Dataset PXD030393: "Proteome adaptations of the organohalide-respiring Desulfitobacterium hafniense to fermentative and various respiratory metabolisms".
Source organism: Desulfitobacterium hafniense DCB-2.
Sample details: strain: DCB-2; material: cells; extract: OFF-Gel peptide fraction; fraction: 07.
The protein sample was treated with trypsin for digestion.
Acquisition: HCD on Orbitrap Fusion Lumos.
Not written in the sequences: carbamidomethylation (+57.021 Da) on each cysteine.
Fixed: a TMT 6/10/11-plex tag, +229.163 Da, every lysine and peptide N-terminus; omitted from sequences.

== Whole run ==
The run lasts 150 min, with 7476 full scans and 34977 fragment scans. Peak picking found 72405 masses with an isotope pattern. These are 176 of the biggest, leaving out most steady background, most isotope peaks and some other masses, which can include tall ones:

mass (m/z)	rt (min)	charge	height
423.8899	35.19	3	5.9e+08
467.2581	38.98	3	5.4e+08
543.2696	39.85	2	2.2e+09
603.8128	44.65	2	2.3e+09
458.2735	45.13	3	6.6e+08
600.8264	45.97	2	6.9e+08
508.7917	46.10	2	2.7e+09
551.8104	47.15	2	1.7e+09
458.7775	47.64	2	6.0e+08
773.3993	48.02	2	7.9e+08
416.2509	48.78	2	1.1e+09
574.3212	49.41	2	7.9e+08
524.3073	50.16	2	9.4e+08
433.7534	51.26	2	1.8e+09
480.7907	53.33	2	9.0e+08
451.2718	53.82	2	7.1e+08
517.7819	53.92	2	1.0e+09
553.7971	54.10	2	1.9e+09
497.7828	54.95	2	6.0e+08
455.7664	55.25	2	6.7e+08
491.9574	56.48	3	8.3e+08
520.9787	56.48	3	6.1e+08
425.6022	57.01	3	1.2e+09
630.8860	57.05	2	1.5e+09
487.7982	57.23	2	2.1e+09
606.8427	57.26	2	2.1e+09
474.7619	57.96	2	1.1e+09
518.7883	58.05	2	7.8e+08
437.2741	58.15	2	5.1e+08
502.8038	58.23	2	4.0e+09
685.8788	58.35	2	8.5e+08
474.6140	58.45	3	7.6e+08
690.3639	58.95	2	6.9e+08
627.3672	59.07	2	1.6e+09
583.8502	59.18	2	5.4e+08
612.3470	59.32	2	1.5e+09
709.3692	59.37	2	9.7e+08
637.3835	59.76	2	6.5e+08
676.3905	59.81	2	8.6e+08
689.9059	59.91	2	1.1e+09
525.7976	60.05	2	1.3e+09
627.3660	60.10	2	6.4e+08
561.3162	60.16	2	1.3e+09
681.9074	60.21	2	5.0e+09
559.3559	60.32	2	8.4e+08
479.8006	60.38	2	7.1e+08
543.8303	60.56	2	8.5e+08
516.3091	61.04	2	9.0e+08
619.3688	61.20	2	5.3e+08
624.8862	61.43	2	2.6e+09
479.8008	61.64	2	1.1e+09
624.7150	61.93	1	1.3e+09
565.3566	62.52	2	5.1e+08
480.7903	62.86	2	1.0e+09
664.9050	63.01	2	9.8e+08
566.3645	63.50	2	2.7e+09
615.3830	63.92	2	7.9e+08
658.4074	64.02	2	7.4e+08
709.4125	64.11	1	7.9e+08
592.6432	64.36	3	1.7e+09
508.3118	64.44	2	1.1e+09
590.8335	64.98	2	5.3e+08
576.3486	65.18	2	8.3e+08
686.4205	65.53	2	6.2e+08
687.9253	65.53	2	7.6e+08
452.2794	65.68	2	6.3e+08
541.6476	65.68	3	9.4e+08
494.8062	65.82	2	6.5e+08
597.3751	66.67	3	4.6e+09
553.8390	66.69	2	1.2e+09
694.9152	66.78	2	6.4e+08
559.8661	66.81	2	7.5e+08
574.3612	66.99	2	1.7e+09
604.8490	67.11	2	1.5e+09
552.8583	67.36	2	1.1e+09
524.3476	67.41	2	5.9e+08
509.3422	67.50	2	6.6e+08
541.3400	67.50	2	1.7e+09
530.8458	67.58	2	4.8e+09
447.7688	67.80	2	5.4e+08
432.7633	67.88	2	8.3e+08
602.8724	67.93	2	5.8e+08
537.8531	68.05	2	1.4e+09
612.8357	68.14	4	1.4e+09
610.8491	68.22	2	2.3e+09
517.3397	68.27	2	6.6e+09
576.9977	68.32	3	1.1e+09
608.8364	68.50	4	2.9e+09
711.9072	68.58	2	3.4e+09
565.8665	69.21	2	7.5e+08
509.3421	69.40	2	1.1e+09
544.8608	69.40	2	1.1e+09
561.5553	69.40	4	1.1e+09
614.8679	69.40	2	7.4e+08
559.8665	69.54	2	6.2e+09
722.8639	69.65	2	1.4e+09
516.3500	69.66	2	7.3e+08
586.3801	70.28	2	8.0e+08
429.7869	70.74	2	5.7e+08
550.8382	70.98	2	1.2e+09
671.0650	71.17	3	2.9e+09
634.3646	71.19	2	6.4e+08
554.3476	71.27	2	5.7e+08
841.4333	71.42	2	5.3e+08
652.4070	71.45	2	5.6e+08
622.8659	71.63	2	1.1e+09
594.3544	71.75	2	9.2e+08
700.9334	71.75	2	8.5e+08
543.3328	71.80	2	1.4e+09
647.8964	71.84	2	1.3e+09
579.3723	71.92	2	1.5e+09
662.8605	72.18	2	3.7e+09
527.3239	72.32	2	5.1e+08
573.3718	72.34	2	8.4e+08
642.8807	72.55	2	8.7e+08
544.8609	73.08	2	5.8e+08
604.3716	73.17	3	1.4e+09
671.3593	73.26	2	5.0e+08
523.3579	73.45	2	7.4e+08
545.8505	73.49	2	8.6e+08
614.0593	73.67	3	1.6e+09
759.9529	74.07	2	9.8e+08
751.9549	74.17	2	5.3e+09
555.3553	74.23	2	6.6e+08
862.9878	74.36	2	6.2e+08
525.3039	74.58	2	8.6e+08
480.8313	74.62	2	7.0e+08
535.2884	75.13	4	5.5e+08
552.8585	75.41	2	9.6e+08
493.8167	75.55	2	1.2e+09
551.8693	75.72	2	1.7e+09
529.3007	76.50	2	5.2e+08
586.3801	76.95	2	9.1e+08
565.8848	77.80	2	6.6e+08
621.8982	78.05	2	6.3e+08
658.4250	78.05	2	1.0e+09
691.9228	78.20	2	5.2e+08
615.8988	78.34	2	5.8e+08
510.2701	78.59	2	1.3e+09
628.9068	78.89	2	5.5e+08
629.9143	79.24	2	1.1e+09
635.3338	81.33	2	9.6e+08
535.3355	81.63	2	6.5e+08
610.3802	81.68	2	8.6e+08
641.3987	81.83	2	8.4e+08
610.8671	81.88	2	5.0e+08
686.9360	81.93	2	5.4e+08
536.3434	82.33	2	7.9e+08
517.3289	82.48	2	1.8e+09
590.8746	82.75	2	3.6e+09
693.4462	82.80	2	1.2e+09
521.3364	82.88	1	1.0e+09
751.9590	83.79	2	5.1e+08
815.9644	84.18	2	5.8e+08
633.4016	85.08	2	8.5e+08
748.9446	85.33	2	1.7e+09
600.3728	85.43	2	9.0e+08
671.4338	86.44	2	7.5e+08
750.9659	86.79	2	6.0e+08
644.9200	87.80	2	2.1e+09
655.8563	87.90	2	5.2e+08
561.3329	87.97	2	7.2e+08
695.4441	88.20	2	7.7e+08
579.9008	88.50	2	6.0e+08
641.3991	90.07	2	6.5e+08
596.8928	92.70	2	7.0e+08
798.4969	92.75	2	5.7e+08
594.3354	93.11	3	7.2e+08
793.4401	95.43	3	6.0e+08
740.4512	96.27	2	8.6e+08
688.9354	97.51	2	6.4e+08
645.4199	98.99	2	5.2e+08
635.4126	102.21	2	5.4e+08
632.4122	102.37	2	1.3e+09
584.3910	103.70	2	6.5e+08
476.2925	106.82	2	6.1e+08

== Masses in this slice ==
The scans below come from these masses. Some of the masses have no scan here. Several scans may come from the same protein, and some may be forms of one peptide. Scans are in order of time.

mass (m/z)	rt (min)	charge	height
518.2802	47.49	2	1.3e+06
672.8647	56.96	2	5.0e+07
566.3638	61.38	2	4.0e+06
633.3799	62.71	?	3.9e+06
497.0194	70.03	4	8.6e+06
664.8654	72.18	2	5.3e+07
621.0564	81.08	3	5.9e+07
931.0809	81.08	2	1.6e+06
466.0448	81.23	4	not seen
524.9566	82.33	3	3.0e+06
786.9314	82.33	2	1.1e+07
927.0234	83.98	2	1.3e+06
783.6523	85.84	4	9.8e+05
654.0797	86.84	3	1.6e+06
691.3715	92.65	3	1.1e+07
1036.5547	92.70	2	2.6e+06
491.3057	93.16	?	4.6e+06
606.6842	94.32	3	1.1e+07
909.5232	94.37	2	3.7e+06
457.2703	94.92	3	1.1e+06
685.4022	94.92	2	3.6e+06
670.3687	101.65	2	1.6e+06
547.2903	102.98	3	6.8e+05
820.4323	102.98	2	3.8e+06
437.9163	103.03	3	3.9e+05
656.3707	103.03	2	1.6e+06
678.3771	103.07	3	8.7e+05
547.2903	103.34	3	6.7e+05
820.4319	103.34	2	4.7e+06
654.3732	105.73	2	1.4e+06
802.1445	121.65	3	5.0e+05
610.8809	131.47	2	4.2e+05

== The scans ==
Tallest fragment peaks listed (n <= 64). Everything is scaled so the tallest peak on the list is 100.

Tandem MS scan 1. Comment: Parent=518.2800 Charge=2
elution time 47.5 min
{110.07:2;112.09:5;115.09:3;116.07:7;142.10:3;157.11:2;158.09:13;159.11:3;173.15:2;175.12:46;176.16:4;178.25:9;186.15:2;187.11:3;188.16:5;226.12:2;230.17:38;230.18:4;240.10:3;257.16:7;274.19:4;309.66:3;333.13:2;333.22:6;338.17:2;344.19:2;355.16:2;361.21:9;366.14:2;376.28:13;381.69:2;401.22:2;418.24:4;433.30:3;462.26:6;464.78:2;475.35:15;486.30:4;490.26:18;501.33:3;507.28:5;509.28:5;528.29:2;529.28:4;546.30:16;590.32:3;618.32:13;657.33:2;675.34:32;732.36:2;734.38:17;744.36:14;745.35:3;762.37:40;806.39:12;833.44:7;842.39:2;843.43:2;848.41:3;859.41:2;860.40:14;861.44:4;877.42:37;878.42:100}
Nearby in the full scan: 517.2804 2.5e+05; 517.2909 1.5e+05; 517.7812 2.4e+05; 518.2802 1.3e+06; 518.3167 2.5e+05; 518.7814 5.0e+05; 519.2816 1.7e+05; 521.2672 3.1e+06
Peptide: MEQGSVR (firm, 99%)
Peak assignments: 175.12 is y1; 274.19 is y2; 418.24 is y4; 546.30 is y5; 338.17 is y6++; 361.21 is b1; 490.26 is b2; 618.32 is b3; 675.34 is b4; 762.37 is b5; 861.44 is b6; 157.11 is y1-H2O; 158.09 is y1-NH3; 257.16 is y2-NH3; 344.19 is y3-NH3; 401.22 is y4-NH3; 528.29 is y5-H2O; 529.28 is y5-NH3; 657.33 is b4-H2O; 744.36 is b5-H2O; 745.35 is b5-NH3; 843.43 is b6-H2O; 333.22 is a1; 462.26 is a2; 590.32 is a3; 734.38 is a5; 833.44 is a6; 509.28 is precursor-H2O++; 159.11 is int(SV-CO); 187.11 is int(SV); 112.09 is immonium R-NH3; 230.17 is cleaved tag

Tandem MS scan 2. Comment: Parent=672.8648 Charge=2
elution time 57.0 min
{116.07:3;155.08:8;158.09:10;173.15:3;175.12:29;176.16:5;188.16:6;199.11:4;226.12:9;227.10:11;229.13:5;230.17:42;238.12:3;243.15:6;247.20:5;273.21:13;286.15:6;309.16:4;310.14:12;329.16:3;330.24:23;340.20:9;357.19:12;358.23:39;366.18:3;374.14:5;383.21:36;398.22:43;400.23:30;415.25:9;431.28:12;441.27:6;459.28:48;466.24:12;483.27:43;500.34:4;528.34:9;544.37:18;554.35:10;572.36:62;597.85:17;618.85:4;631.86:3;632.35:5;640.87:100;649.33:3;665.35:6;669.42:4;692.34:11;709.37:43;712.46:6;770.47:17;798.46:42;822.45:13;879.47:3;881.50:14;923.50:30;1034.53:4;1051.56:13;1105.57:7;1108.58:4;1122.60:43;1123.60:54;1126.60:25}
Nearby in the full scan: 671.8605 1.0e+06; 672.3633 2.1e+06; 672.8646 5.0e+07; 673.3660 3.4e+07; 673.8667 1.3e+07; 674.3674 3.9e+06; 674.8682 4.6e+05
Peptide: QTLPEM[Oxidation]PGAR (firm, 99%)
Peak assignments: 175.12 is y1; 400.23 is y4; 358.23 is b1; 459.28 is b2; 572.36 is b3; 669.42 is b4; 798.46 is b5; 158.09 is y1-NH3; 229.13 is y2-NH3; 286.15 is y3-NH3; 383.21 is y4-NH3; 483.27 is y5-CH4SO; 709.37 is y7-CH4SO; 822.45 is y8-CH4SO; 923.50 is y9-CH4SO; 441.27 is b2-H2O; 554.35 is b3-H2O; 881.50 is b6-CH4SO; 330.24 is a1; 431.28 is a2; 544.37 is a3; 770.47 is a5; 640.87 is precursor-CH4SO++; 226.12 is int(PGA); 374.14 is int(PEM[Oxidation]); 230.17 is cleaved tag

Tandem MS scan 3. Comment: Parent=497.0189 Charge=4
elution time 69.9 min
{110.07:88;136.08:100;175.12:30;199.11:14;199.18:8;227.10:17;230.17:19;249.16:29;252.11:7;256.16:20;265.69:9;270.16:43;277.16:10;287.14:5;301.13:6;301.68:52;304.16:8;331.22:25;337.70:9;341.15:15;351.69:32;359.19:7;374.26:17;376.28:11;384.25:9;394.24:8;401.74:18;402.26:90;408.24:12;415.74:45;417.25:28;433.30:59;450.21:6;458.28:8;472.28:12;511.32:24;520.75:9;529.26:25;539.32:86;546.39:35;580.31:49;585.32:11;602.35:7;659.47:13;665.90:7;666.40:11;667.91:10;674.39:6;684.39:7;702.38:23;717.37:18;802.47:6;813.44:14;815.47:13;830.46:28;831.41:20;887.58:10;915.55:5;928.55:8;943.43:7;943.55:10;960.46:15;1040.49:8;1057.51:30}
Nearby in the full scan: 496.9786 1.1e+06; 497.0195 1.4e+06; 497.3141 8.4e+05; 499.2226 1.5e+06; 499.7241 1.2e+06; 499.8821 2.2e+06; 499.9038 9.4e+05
Peptide: TAHYILPENHYLER (firm, 99%)
Peak assignments: 175.12 is y1; 304.16 is y2; 417.25 is y3; 580.31 is y4; 717.37 is y5; 359.19 is y5++; 831.41 is y6; 960.46 is y7; 1057.51 is y8; 529.26 is y8++; 331.22 is b1; 402.26 is b2; 539.32 is b3; 270.16 is b3++; 702.38 is b4; 351.69 is b4++; 815.47 is b5; 408.24 is b5++; 928.55 is b6; 287.14 is y2-NH3; 943.43 is y7-NH3; 1040.49 is y8-NH3; 520.75 is y8-NH3++; 384.25 is b2-H2O; 374.26 is a2; 511.32 is a3; 674.39 is a4; 199.11 is int(PE-CO); 227.10 is int(PE); 249.16 is int(YI-CO); 252.11 is int(NH); 277.16 is int(YI); 301.13 is int(HY); 341.15 is int(PEN); 110.07 is immonium H; 136.08 is immonium Y; 230.17 is cleaved tag

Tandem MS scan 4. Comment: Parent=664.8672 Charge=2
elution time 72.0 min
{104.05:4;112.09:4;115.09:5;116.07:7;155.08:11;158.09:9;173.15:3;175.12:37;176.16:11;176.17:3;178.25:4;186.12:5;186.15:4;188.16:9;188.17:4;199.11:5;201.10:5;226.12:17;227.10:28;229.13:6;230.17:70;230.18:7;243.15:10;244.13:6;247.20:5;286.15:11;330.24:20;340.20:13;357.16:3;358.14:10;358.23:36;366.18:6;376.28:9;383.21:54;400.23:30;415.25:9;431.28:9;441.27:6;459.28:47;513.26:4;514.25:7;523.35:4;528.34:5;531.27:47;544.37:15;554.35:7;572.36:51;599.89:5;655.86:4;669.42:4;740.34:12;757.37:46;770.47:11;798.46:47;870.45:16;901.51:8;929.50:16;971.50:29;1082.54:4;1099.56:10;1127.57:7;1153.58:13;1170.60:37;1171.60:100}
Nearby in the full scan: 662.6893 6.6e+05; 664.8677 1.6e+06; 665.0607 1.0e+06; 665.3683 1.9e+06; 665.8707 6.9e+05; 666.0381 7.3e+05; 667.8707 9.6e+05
Relative to scan 2, the neutral mass is about 16.00 Da lighter. Shared peaks include that scan's b1, b2, b3, b4, b5, y1 and y4.
Peptide: QTLPEMPGAR (firm, 99%)
Peak assignments: 175.12 is y1; 400.23 is y4; 531.27 is y5; 757.37 is y7; 870.45 is y8; 971.50 is y9; 358.23 is b1; 459.28 is b2; 572.36 is b3; 669.42 is b4; 798.46 is b5; 929.50 is b6; 158.09 is y1-NH3; 229.13 is y2-NH3; 286.15 is y3-NH3; 383.21 is y4-NH3; 514.25 is y5-NH3; 740.34 is y7-NH3; 441.27 is b2-H2O; 554.35 is b3-H2O; 330.24 is a1; 431.28 is a2; 544.37 is a3; 770.47 is a5; 901.51 is a6; 655.86 is precursor-H2O++; 155.08 is int(PG); 199.11 is int(PE-CO); 226.12 is int(PGA); 227.10 is int(PE); 357.16 is int(MPGA); 358.14 is int(PEM); 104.05 is immonium M; 112.09 is immonium R-NH3; 230.17 is cleaved tag

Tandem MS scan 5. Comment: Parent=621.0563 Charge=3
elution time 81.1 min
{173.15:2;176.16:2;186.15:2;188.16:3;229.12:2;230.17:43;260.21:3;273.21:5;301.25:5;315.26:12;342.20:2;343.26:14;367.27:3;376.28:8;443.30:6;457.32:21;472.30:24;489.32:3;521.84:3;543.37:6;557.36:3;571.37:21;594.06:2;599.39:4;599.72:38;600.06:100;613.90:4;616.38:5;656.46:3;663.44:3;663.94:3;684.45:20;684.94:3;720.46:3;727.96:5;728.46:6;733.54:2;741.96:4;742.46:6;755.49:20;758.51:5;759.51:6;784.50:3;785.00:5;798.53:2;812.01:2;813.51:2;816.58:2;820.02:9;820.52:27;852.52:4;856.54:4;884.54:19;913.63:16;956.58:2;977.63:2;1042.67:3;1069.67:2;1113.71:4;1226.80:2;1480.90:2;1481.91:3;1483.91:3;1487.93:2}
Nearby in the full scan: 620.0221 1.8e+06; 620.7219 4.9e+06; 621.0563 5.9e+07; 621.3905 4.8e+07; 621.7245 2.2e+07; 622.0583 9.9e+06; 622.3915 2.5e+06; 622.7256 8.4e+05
Peptide: IEVLAEPM[Oxidation]KK (firm, 99%)
Peak assignments: 376.28 is y1; 733.54 is y2; 367.27 is y2++; 977.63 is y4; 489.32 is y4++; 343.26 is b1; 472.30 is b2; 571.37 is b3; 684.45 is b4; 755.49 is b5; 884.54 is b6; 816.58 is y3-CH4SO; 913.63 is y4-CH4SO; 457.32 is y4-CH4SO++; 1042.67 is y5-CH4SO; 1113.71 is y6-CH4SO; 1226.80 is y7-CH4SO; 315.26 is a1; 543.37 is a3; 656.46 is a4; 856.54 is a6; 599.72 is precursor-CH4SO+++; 342.20 is int(EVL); 230.17 is cleaved tag

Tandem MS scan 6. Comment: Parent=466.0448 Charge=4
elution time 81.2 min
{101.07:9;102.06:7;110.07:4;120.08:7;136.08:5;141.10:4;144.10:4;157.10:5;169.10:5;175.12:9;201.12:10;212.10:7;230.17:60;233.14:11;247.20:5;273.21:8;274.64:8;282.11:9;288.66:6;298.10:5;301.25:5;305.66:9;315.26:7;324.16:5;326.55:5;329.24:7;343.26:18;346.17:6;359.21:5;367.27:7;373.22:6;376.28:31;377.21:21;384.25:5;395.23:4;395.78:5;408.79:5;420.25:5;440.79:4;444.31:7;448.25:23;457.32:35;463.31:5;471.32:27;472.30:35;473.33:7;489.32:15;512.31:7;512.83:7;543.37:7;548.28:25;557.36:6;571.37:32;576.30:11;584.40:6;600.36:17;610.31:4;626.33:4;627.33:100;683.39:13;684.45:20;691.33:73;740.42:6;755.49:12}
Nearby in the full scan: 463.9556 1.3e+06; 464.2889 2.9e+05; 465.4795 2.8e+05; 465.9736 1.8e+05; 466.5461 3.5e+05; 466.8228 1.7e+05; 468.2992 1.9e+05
Same neutral mass as scan 5, at another charge and at about the same time. Recurring here: that scan's b1, b2, b3, b4, b5, y1, y2++ and y4++.
Peptide: IEVLAEPM[Oxidation]KK (firm, 99%)
Peak assignments: 376.28 is y1; 367.27 is y2++; 440.79 is y3++; 489.32 is y4++; 326.55 is y4+++; 343.26 is b1; 472.30 is b2; 571.37 is b3; 684.45 is b4; 755.49 is b5; 408.79 is y3-CH4SO++; 457.32 is y4-CH4SO++; 315.26 is a1; 444.31 is a2; 543.37 is a3; 102.06 is immonium E; 230.17 is cleaved tag

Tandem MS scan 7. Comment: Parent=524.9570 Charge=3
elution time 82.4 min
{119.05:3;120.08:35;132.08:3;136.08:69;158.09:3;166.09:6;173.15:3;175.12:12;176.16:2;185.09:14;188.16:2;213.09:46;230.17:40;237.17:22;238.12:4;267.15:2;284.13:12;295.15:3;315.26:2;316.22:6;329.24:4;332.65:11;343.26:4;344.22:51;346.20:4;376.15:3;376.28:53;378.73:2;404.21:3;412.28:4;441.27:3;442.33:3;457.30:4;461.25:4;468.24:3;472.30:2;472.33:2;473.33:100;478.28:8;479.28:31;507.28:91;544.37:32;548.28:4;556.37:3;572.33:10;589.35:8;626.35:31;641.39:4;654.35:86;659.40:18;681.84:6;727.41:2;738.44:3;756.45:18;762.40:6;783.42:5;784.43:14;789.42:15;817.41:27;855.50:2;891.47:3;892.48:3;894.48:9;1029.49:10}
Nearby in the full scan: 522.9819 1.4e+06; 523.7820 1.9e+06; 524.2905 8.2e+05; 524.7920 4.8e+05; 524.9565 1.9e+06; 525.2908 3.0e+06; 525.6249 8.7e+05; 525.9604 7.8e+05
Peptide: NYFYPDAPK (firm, 99%)
Peak assignments: 376.28 is y1; 473.33 is y2; 237.17 is y2++; 544.37 is y3; 659.40 is y4; 756.45 is y5; 378.73 is y5++; 344.22 is b1; 507.28 is b2; 654.35 is b3; 817.41 is b4; 1029.49 is b6; 641.39 is y4-H2O; 738.44 is y5-H2O; 316.22 is a1; 479.28 is a2; 626.35 is a3; 789.42 is a4; 185.09 is int(PD-CO); 213.09 is int(PD); 284.13 is int(PDA); 376.15 is int(YPD); 120.08 is immonium F; 136.08 is immonium Y; 230.17 is cleaved tag

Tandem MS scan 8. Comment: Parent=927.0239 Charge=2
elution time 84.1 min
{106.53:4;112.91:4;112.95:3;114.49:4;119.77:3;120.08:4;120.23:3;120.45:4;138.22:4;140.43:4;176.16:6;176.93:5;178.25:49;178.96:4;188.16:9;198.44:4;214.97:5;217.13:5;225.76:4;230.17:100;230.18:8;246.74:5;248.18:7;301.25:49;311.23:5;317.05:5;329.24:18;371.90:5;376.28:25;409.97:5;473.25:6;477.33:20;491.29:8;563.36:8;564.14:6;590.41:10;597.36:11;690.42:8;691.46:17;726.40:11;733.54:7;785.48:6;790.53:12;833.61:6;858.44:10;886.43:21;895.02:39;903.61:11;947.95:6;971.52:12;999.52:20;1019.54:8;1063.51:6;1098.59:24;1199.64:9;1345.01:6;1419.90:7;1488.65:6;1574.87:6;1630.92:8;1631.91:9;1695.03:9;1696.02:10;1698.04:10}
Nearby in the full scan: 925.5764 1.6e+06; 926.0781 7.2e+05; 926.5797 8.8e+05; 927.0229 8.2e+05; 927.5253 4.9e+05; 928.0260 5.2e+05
Peptide: VM[Oxidation]GQECIVTITK (firm, 99%)
Peak assignments: 376.28 is y1; 477.33 is y2; 590.41 is y3; 691.46 is y4; 790.53 is y5; 903.61 is y6; 329.24 is b1; 1063.51 is b7; 597.36 is b4-CH4SO; 726.40 is b5-CH4SO; 886.43 is b6-CH4SO; 999.52 is b7-CH4SO; 1098.59 is b8-CH4SO; 1199.64 is b9-CH4SO; 301.25 is a1; 895.02 is precursor-CH4SO++; 230.17 is cleaved tag

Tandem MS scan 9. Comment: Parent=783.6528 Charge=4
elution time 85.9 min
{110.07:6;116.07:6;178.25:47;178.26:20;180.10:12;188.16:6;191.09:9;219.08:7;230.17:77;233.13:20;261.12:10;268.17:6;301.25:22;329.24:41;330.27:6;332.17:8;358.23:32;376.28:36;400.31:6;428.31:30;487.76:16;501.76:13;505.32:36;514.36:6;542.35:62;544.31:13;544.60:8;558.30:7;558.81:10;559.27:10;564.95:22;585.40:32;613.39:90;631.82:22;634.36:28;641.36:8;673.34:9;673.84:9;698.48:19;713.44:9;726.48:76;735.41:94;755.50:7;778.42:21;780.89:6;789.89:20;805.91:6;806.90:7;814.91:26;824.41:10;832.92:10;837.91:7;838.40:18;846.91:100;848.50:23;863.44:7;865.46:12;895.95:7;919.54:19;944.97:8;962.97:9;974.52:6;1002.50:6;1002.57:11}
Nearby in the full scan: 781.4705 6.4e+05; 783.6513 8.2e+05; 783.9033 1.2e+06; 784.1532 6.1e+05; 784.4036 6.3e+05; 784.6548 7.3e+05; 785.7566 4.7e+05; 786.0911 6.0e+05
Peptide: QPWHSHIM[Oxidation]TTNNPYLM[Oxidation]AITEEK (firm, 99%)
Peak assignments: 376.28 is y1; 505.32 is y2; 634.36 is y3; 735.41 is y4; 848.50 is y5; 919.54 is y6; 358.23 is b1; 641.36 is b3; 778.42 is b4; 865.46 is b5; 501.76 is b6++; 558.30 is b7++; 631.82 is b8++; 789.89 is b11++; 846.91 is b12++; 564.95 is b12+++; 1002.57 is y7-CH4SO; 673.34 is b9-H2O++; 780.89 is b11-H2O++; 837.91 is b12-H2O++; 838.40 is b12-NH3++; 191.09 is int(M[Oxidation]A-CO); 219.08 is int(M[Oxidation]A); 233.13 is int(PY-CO); 261.12 is int(PY); 332.17 is int(LM[Oxidation]A); 110.07 is immonium H; 230.17 is cleaved tag; 673.84 is b9-H2O++ iso1

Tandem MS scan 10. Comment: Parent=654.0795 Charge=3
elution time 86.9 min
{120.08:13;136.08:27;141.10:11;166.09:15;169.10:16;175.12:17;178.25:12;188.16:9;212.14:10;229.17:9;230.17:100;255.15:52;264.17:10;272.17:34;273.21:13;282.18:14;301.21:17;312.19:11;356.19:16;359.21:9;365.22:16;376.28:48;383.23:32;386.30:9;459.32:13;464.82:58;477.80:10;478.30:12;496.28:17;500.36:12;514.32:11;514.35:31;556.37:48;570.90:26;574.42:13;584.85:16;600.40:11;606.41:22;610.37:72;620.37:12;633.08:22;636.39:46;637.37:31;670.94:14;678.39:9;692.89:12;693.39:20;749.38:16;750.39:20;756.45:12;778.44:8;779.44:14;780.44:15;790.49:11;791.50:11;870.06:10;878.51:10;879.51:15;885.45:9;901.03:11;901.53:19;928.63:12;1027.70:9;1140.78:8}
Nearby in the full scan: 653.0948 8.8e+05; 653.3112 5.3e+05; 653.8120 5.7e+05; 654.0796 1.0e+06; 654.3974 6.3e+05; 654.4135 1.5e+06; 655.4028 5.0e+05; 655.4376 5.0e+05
Peptide: VKIEVLAEPM[Oxidation]K (firm, 99%)
Peak assignments: 376.28 is y1; 620.37 is y3; 928.63 is b4; 464.82 is b4++; 1027.70 is b5; 514.35 is b5++; 1140.78 is b6; 570.90 is b6++; 606.41 is b7++; 670.94 is b8++; 459.32 is y2-CH4SO; 556.37 is y3-CH4SO; 756.45 is y5-CH4SO; 230.17 is cleaved tag

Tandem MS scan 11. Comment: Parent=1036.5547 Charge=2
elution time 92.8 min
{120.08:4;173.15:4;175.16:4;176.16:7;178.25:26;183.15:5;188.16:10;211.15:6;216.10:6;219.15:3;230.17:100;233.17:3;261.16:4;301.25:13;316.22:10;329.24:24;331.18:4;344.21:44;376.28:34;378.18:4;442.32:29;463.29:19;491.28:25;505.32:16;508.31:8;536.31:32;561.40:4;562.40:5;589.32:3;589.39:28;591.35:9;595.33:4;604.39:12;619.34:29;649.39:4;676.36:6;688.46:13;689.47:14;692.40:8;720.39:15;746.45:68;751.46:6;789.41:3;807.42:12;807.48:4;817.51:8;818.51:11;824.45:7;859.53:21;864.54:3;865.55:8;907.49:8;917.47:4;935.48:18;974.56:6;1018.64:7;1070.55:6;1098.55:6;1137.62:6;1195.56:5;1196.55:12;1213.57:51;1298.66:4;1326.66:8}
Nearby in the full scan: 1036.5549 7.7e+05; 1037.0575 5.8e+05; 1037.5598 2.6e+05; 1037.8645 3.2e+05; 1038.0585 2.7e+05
Peptide: NFQTSQYDLPICK (firm, 99%)
Peak assignments: 376.28 is y1; 536.31 is y2; 649.39 is y3; 746.45 is y4; 859.53 is y5; 974.56 is y6; 1137.62 is y7; 344.21 is b1; 491.28 is b2; 619.34 is b3; 720.39 is b4; 807.42 is b5; 935.48 is b6; 1098.55 is b7; 1213.57 is b8; 1326.66 is b9; 789.41 is b5-H2O; 917.47 is b6-H2O; 1195.56 is b8-H2O; 1196.55 is b8-NH3; 316.22 is a1; 463.29 is a2; 591.35 is a3; 692.40 is a4; 907.49 is a6; 1070.55 is a7; 1298.66 is a9; 183.15 is int(LP-CO); 211.15 is int(LP); 216.10 is int(SQ); 120.08 is immonium F; 230.17 is cleaved tag

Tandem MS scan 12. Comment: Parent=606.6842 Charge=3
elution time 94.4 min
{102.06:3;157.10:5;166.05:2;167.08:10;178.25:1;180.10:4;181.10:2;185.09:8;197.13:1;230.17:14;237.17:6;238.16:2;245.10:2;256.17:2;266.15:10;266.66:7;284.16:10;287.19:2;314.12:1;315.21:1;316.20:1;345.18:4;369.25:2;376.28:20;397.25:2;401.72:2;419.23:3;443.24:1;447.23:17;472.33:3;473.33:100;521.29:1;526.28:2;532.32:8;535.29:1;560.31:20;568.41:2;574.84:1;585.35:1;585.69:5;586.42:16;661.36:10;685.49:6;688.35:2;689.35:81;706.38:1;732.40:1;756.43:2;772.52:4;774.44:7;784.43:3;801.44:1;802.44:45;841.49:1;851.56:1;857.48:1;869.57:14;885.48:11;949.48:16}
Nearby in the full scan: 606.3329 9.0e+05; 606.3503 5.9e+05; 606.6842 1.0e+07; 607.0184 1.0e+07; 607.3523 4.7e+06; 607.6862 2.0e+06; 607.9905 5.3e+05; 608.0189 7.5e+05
Peptide: GCIELM[Oxidation]PSVLPK (firm, 99%)
Peak assignments: 376.28 is y1; 473.33 is y2; 237.17 is y2++; 586.42 is y3; 685.49 is y4; 772.52 is y5; 869.57 is y6; 287.19 is b1; 447.23 is b2; 560.31 is b3; 689.35 is b4; 802.44 is b5; 949.48 is b6; 568.41 is y3-H2O; 851.56 is y6-H2O; 784.43 is b5-H2O; 885.48 is b6-CH4SO; 419.23 is a2; 532.32 is a3; 661.36 is a4; 774.44 is a5; 585.35 is precursor-CH4SO+++; 157.10 is int(PS-CO); 167.08 is int(PS-H2O); 185.09 is int(PS); 245.10 is int(M[Oxidation]P); 266.15 is int(PSV-H2O); 284.16 is int(PSV); 397.25 is int(PSVL); 102.06 is immonium E; 230.17 is cleaved tag

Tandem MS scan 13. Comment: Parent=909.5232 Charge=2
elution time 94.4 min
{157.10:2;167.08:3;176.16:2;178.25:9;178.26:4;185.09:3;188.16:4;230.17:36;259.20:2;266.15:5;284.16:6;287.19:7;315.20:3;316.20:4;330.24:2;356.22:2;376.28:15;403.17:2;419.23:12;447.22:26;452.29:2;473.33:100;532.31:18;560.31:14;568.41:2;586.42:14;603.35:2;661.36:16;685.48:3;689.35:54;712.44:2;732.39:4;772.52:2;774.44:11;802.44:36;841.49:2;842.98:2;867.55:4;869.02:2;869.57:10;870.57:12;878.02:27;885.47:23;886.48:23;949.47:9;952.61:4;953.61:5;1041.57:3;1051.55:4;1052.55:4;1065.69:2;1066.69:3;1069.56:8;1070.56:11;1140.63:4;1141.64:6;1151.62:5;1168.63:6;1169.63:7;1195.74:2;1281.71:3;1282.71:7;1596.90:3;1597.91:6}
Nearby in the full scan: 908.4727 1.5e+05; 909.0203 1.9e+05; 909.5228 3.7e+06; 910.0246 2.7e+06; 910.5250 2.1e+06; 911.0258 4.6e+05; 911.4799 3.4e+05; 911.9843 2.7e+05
The same neutral mass as scan 12, in a different charge state and at about the same time. Shared peaks include that scan's b5, b6, y1, y2, y3, y4, y5 and y6.
Peptide: GCIELM[Oxidation]PSVLPK (firm, 99%)
Peak assignments: 376.28 is y1; 473.33 is y2; 586.42 is y3; 685.48 is y4; 772.52 is y5; 869.57 is y6; 287.19 is b1; 447.22 is b2; 560.31 is b3; 689.35 is b4; 802.44 is b5; 949.47 is b6; 568.41 is y3-H2O; 952.61 is y7-CH4SO; 1065.69 is y8-CH4SO; 885.47 is b6-CH4SO; 1069.56 is b8-CH4SO; 1168.63 is b9-CH4SO; 1281.71 is b10-CH4SO; 259.20 is a1; 419.23 is a2; 532.31 is a3; 661.36 is a4; 774.44 is a5; 157.10 is int(PS-CO); 167.08 is int(PS-H2O); 185.09 is int(PS); 266.15 is int(PSV-H2O); 284.16 is int(PSV); 403.17 is int(CIE); 230.17 is cleaved tag; 886.48 is b6-CH4SO iso1; 953.61 is y7-CH4SO iso1; 1066.69 is y8-CH4SO iso1; 1169.63 is b9-CH4SO iso1

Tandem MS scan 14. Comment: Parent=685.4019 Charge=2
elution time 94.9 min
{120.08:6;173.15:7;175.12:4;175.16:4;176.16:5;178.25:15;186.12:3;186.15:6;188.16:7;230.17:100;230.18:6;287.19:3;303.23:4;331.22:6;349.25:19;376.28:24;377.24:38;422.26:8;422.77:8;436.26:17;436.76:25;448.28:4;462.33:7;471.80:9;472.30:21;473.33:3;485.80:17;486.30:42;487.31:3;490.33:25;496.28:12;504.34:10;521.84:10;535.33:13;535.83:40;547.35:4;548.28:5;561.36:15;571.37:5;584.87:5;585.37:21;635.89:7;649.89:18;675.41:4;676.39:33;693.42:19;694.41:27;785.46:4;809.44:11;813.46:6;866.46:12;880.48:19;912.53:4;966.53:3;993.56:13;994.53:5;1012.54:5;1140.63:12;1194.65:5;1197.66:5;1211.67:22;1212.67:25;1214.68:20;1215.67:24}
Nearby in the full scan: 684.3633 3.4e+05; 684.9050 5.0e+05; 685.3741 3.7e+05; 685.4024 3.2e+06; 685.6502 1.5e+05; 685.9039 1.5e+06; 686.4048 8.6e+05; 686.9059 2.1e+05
Peptide: FLADW[Trp->Kynurenin]QK (good, 90%)
Peak assignments: 376.28 is y1; 504.34 is y2; 694.41 is y3; 809.44 is y4; 880.48 is y5; 993.56 is y6; 377.24 is b1; 490.33 is b2; 561.36 is b3; 676.39 is b4; 866.46 is b5; 994.53 is b6; 487.31 is y2-NH3; 349.25 is a1; 462.33 is a2; 966.53 is a6; 120.08 is immonium F; 230.17 is cleaved tag

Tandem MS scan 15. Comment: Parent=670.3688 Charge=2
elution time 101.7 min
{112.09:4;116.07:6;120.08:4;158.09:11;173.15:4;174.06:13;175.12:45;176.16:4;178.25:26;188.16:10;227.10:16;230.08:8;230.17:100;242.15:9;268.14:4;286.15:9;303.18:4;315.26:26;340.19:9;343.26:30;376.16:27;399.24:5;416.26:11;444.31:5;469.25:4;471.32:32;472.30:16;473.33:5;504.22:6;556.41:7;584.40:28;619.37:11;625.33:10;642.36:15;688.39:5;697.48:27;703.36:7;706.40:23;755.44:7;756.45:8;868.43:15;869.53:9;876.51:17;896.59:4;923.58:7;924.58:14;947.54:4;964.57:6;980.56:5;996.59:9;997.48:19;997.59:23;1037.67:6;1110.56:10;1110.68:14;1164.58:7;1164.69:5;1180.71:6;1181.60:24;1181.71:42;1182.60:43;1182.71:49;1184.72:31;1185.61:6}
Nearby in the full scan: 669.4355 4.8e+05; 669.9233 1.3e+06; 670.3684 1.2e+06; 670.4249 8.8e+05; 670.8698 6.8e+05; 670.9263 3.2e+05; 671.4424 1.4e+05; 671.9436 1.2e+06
Peptide: IEFSIGAW[Dioxidation]R (good, 90%)
Peak assignments: 175.12 is y1; 868.43 is y7; 997.48 is y8; 343.26 is b1; 472.30 is b2; 619.37 is b3; 706.40 is b4; 876.51 is b6; 947.54 is b7; 158.09 is y1-NH3; 376.16 is y2-NH3; 504.22 is y4-NH3; 688.39 is b4-H2O; 315.26 is a1; 444.31 is a2; 242.15 is int(IGA); 112.09 is immonium R-NH3; 120.08 is immonium F; 230.17 is cleaved tag

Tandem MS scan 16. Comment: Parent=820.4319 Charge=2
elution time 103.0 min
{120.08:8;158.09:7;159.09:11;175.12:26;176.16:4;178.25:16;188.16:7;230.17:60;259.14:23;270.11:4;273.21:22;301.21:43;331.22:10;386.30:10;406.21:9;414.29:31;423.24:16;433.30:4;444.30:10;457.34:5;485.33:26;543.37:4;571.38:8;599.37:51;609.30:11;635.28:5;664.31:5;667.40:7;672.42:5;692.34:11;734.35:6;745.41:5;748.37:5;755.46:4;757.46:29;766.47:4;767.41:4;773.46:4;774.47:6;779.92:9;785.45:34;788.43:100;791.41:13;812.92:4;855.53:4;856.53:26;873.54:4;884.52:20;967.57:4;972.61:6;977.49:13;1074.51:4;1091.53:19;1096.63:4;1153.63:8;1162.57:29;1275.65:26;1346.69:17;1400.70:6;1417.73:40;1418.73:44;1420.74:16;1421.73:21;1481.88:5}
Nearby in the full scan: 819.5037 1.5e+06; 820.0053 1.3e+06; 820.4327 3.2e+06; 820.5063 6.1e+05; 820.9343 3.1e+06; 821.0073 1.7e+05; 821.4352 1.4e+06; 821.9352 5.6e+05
Peptide: ALANWVM[Oxidation]GEFTR (firm, 99%)
Peak assignments: 175.12 is y1; 423.24 is y3; 609.30 is y5; 301.21 is b1; 414.29 is b2; 485.33 is b3; 599.37 is b4; 785.45 is b5; 884.52 is b6; 158.09 is y1-NH3; 259.14 is y2-NH3; 406.21 is y3-NH3; 692.34 is y6-CH4SO; 791.41 is y7-CH4SO; 977.49 is y8-CH4SO; 1091.53 is y9-CH4SO; 1162.57 is y10-CH4SO; 1275.65 is y11-CH4SO; 967.57 is b7-CH4SO; 1153.63 is b9-CH4SO; 1346.69 is b10-H2O; 273.21 is a1; 386.30 is a2; 457.34 is a3; 571.38 is a4; 757.46 is a5; 856.53 is a6; 788.43 is precursor-CH4SO++; 120.08 is immonium F; 159.09 is immonium W; 230.17 is cleaved tag
Likely also present: TLVETVVFSGK, charge 2, m/z 819.50; its peaks: 433.30 is y2; 444.30 is b2; 543.37 is b3; 667.40 is y4; 672.42 is b4; 766.47 is y5; 773.46 is b5

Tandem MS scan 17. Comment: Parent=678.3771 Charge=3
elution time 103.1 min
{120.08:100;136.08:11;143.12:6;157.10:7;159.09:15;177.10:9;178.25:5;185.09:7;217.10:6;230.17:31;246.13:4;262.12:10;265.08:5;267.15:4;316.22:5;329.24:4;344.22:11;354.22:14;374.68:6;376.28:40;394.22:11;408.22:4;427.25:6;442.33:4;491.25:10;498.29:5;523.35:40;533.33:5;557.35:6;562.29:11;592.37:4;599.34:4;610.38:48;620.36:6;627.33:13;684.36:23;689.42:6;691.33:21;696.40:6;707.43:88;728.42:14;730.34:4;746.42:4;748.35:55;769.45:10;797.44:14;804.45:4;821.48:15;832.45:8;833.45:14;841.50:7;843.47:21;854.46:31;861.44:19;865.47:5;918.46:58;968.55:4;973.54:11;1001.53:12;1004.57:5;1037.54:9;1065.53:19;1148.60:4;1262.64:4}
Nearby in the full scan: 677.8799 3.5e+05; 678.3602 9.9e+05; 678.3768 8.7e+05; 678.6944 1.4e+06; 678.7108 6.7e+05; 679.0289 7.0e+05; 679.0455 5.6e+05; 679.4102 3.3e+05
Peptide: VIN[Deamidated]GNIYWPATQVATR (fair, 75%)
Peak assignments: 746.42 is y7; 843.47 is y8; 329.24 is b1; 442.33 is b2; 557.35 is b3; 728.42 is b5; 841.50 is b6; 1004.57 is b7; 136.08 is immonium Y; 159.09 is immonium W; 230.17 is cleaved tag

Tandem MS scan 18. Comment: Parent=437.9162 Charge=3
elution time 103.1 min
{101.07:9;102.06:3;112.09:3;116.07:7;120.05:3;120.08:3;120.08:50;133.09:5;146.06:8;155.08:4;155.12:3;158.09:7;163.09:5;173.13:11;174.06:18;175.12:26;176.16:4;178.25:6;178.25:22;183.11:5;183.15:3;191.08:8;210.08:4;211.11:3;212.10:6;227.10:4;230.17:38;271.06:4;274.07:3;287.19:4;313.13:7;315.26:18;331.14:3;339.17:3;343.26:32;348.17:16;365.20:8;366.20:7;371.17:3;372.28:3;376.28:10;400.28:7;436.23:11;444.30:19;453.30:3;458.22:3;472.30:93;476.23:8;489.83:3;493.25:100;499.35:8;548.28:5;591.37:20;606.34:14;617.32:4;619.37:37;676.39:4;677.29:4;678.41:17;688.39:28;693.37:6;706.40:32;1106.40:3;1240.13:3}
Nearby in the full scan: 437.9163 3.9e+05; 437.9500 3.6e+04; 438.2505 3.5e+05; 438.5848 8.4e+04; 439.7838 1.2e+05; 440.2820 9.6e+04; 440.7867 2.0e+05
Relative to scan 15, this peptide measures about 28.00 Da lighter. Shared peaks include scan 15's b1, b2, b3, b4 and y1.
Peptide: IEFSIGAW[Trp->Kynurenin]R (good, 90%)
Peak assignments: 175.12 is y1; 365.20 is y2; 436.23 is y3; 493.25 is y4; 606.34 is y5; 693.37 is y6; 343.26 is b1; 472.30 is b2; 619.37 is b3; 706.40 is b4; 158.09 is y1-NH3; 348.17 is y2-NH3; 476.23 is y4-NH3; 688.39 is b4-H2O; 315.26 is a1; 444.30 is a2; 591.37 is a3; 678.41 is a4; 102.06 is immonium E; 112.09 is immonium R-NH3; 120.08 is immonium F; 230.17 is cleaved tag

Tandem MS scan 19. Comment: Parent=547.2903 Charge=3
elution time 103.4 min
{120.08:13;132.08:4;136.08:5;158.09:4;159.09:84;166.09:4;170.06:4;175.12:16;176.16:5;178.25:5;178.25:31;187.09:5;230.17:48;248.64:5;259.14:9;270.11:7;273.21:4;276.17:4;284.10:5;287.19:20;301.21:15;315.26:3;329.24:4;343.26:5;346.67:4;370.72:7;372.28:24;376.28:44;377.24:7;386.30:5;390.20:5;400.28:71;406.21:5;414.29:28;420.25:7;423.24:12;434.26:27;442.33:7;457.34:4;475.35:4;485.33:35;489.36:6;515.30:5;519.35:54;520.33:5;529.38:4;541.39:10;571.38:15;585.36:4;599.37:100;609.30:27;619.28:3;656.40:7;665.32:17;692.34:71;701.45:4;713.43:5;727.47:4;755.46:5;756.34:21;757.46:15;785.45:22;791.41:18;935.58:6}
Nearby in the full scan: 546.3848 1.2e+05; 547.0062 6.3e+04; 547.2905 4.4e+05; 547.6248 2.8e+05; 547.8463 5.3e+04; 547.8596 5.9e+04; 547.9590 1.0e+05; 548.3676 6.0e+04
The same neutral mass as scan 16, at another charge and at about the same time. Recurring here: that scan's b1, b2, b3, b4, b5, y1, y3 and y5.
Peptide: ALANWVM[Oxidation]GEFTR (firm, 99%)
Peak assignments: 175.12 is y1; 276.17 is y2; 423.24 is y3; 609.30 is y5; 756.34 is y6; 301.21 is b1; 414.29 is b2; 485.33 is b3; 599.37 is b4; 785.45 is b5; 158.09 is y1-NH3; 259.14 is y2-NH3; 406.21 is y3-NH3; 692.34 is y6-CH4SO; 791.41 is y7-CH4SO; 273.21 is a1; 386.30 is a2; 457.34 is a3; 571.38 is a4; 757.46 is a5; 120.08 is immonium F; 159.09 is immonium W; 230.17 is cleaved tag

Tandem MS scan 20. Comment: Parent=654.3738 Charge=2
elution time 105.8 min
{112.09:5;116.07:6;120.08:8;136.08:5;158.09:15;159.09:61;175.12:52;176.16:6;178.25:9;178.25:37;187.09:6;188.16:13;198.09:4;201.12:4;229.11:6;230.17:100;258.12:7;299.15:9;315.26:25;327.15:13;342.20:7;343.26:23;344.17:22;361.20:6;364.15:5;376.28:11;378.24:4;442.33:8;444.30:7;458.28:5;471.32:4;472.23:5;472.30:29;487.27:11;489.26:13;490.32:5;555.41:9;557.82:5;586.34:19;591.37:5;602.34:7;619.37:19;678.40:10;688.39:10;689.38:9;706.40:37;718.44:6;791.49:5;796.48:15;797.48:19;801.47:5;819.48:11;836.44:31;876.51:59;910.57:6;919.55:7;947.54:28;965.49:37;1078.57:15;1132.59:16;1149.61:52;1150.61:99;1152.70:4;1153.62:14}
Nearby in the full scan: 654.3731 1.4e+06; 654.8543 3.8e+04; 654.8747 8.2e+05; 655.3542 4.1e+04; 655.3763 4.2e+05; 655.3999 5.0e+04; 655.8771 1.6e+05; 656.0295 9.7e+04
Relative to scan 18, the neutral mass is about 3.99 Da lighter. Recurring here: that scan's b1, b2, b3, b4 and y1. Moved by the same mass: scan 18's y2 to 361.20, y4 to 489.26, y5 to 602.34, y6 to 689.38.
Peptide: IEFSIGAWR (firm, 99%)
Peak assignments: 175.12 is y1; 361.20 is y2; 489.26 is y4; 602.34 is y5; 689.38 is y6; 836.44 is y7; 965.49 is y8; 343.26 is b1; 472.30 is b2; 619.37 is b3; 706.40 is b4; 819.48 is b5; 876.51 is b6; 947.54 is b7; 158.09 is y1-NH3; 344.17 is y2-NH3; 472.23 is y4-NH3; 688.39 is b4-H2O; 801.47 is b5-H2O; 315.26 is a1; 444.30 is a2; 591.37 is a3; 678.40 is a4; 791.49 is a5; 919.55 is a7; 201.12 is int(SI); 258.12 is int(AW); 364.15 is int(EFS); 112.09 is immonium R-NH3; 120.08 is immonium F; 159.09 is immonium W; 230.17 is cleaved tag

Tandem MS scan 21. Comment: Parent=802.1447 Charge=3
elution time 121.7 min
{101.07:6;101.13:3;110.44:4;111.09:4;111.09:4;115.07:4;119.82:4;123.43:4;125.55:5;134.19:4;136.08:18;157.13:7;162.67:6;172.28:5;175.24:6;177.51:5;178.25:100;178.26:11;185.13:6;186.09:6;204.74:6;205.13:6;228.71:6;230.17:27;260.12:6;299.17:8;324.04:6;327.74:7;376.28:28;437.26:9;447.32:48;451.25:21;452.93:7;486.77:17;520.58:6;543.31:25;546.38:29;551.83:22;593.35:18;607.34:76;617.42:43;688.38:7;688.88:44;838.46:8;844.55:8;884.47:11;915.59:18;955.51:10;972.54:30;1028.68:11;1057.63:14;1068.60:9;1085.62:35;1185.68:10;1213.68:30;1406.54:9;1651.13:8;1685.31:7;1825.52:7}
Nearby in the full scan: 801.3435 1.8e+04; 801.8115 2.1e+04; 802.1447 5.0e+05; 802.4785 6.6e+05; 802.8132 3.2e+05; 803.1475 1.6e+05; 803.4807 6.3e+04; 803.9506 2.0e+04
Peptide: RGDTLEALQYLANLAVAK (firm, 99%)
Peak assignments: 376.28 is y1; 447.32 is y2; 546.38 is y3; 617.42 is y4; 844.55 is y6; 915.59 is y7; 1028.68 is y8; 451.25 is b6++; 972.54 is b7; 486.77 is b7++; 1085.62 is b8; 543.31 is b8++; 1213.68 is b9; 607.34 is b9++; 688.88 is b10++; 884.47 is b6-NH3; 955.51 is b7-NH3; 1068.60 is b8-NH3; 1057.63 is a8; 1185.68 is a9; 157.13 is int(AL-CO); 185.13 is int(AL); 186.09 is int(AN); 299.17 is int(LAN); 101.07 is immonium Q; 136.08 is immonium Y; 230.17 is cleaved tag

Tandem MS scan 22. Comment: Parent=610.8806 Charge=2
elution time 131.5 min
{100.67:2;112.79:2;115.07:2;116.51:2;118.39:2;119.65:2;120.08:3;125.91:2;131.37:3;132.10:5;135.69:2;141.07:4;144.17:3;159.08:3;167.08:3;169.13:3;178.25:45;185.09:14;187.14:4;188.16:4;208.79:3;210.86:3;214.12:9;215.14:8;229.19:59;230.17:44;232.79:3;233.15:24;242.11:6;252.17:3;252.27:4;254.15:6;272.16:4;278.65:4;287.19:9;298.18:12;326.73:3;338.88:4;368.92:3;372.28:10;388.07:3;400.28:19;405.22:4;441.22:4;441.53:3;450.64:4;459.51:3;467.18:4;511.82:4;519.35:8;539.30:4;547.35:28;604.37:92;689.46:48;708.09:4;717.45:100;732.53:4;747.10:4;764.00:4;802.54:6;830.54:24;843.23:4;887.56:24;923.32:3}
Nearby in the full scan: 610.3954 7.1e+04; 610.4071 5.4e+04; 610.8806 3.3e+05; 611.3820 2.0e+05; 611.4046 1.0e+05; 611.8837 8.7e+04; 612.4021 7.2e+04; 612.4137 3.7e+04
Peptide: GLFGLLGTTL (firm, 99%)
Peak assignments: 132.10 is y1; 233.15 is y2; 287.19 is b1; 400.28 is b2; 547.35 is b3; 604.37 is b4; 717.45 is b5; 830.54 is b6; 887.56 is b7; 215.14 is y2-H2O; 372.28 is a2; 519.35 is a3; 689.46 is a5; 802.54 is a6; 141.07 is int(GT-H2O); 159.08 is int(GT); 254.15 is int(LGT-H2O); 272.16 is int(LGT); 120.08 is immonium F; 230.17 is cleaved tag

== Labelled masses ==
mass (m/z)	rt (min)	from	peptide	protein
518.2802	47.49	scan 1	MEQGSVR	gatB
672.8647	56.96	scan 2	QTLPEM[Oxidation]PGAR	gatB
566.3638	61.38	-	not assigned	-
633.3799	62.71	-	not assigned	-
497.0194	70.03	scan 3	TAHYILPENHYLER	Formate dehydrogenase (B8FP36)
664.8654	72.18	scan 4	QTLPEMPGAR	gatB
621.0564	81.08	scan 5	IEVLAEPM[Oxidation]KK	khpB
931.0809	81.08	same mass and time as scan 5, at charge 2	IEVLAEPM[Oxidation]KK	khpB
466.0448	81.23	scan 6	IEVLAEPM[Oxidation]KK	khpB
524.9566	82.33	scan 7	NYFYPDAPK	gatB
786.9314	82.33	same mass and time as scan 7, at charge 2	NYFYPDAPK	gatB
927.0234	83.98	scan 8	VM[Oxidation]GQECIVTITK	Formate dehydrogenase (B8FP36)
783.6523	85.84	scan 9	QPWHSHIM[Oxidation]TTNNPYLM[Oxidation]AITEEK	Formate dehydrogenase (B8FP36)
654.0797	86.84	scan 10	VKIEVLAEPM[Oxidation]K	khpB
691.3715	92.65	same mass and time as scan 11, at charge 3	NFQTSQYDLPICK	gatB
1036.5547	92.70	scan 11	NFQTSQYDLPICK	gatB
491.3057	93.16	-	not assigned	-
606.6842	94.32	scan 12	GCIELM[Oxidation]PSVLPK	Formate dehydrogenase (B8FP36)
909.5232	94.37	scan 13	GCIELM[Oxidation]PSVLPK	Formate dehydrogenase (B8FP36)
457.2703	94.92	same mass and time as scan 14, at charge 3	FLADW[Trp->Kynurenin]QK	tal
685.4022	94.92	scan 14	FLADW[Trp->Kynurenin]QK	tal
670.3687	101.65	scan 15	IEFSIGAW[Dioxidation]R	Formate dehydrogenase (B8FP36)
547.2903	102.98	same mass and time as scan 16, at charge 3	ALANWVM[Oxidation]GEFTR	gatB
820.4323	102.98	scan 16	ALANWVM[Oxidation]GEFTR	gatB
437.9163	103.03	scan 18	IEFSIGAW[Trp->Kynurenin]R	Formate dehydrogenase (B8FP36)
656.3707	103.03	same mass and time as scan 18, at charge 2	IEFSIGAW[Trp->Kynurenin]R	Formate dehydrogenase (B8FP36)
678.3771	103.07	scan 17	VIN[Deamidated]GNIYWPATQVATR (uncertain)	Formate dehydrogenase (B8FP36), if the peptide is right
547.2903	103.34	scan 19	ALANWVM[Oxidation]GEFTR	gatB
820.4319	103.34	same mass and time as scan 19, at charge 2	ALANWVM[Oxidation]GEFTR	gatB
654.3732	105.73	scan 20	IEFSIGAWR	Formate dehydrogenase (B8FP36)
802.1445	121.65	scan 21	RGDTLEALQYLANLAVAK	khpB
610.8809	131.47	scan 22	GLFGLLGTTL	khpB

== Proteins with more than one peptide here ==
- Scans 1, 2, 4, 7, 11, 16 and 19: 5 peptides of Aspartyl/glutamyl-tRNA(Asn/Gln) amidotransferase subunit B (gatB, B8FP47). These scans cover residues 84-105, 194-200, 300-309 and 348-359 of its 484 residues.
- Scans 3, 8, 9, 12, 13, 15, 18 and 20: 5 peptides of Formate dehydrogenase (Dhaf_1509, B8FP36). These scans cover residues 460-473, 550-561, 574-582, 612-633 and 718-729 of its 732 residues. Scan 17 may belong here too.
- Scans 5, 6, 10, 21 and 22: 4 peptides of RNA-binding protein KhpB (khpB, B8G0L4). These scans cover residues 29-50 and 107-124 of its 212 residues.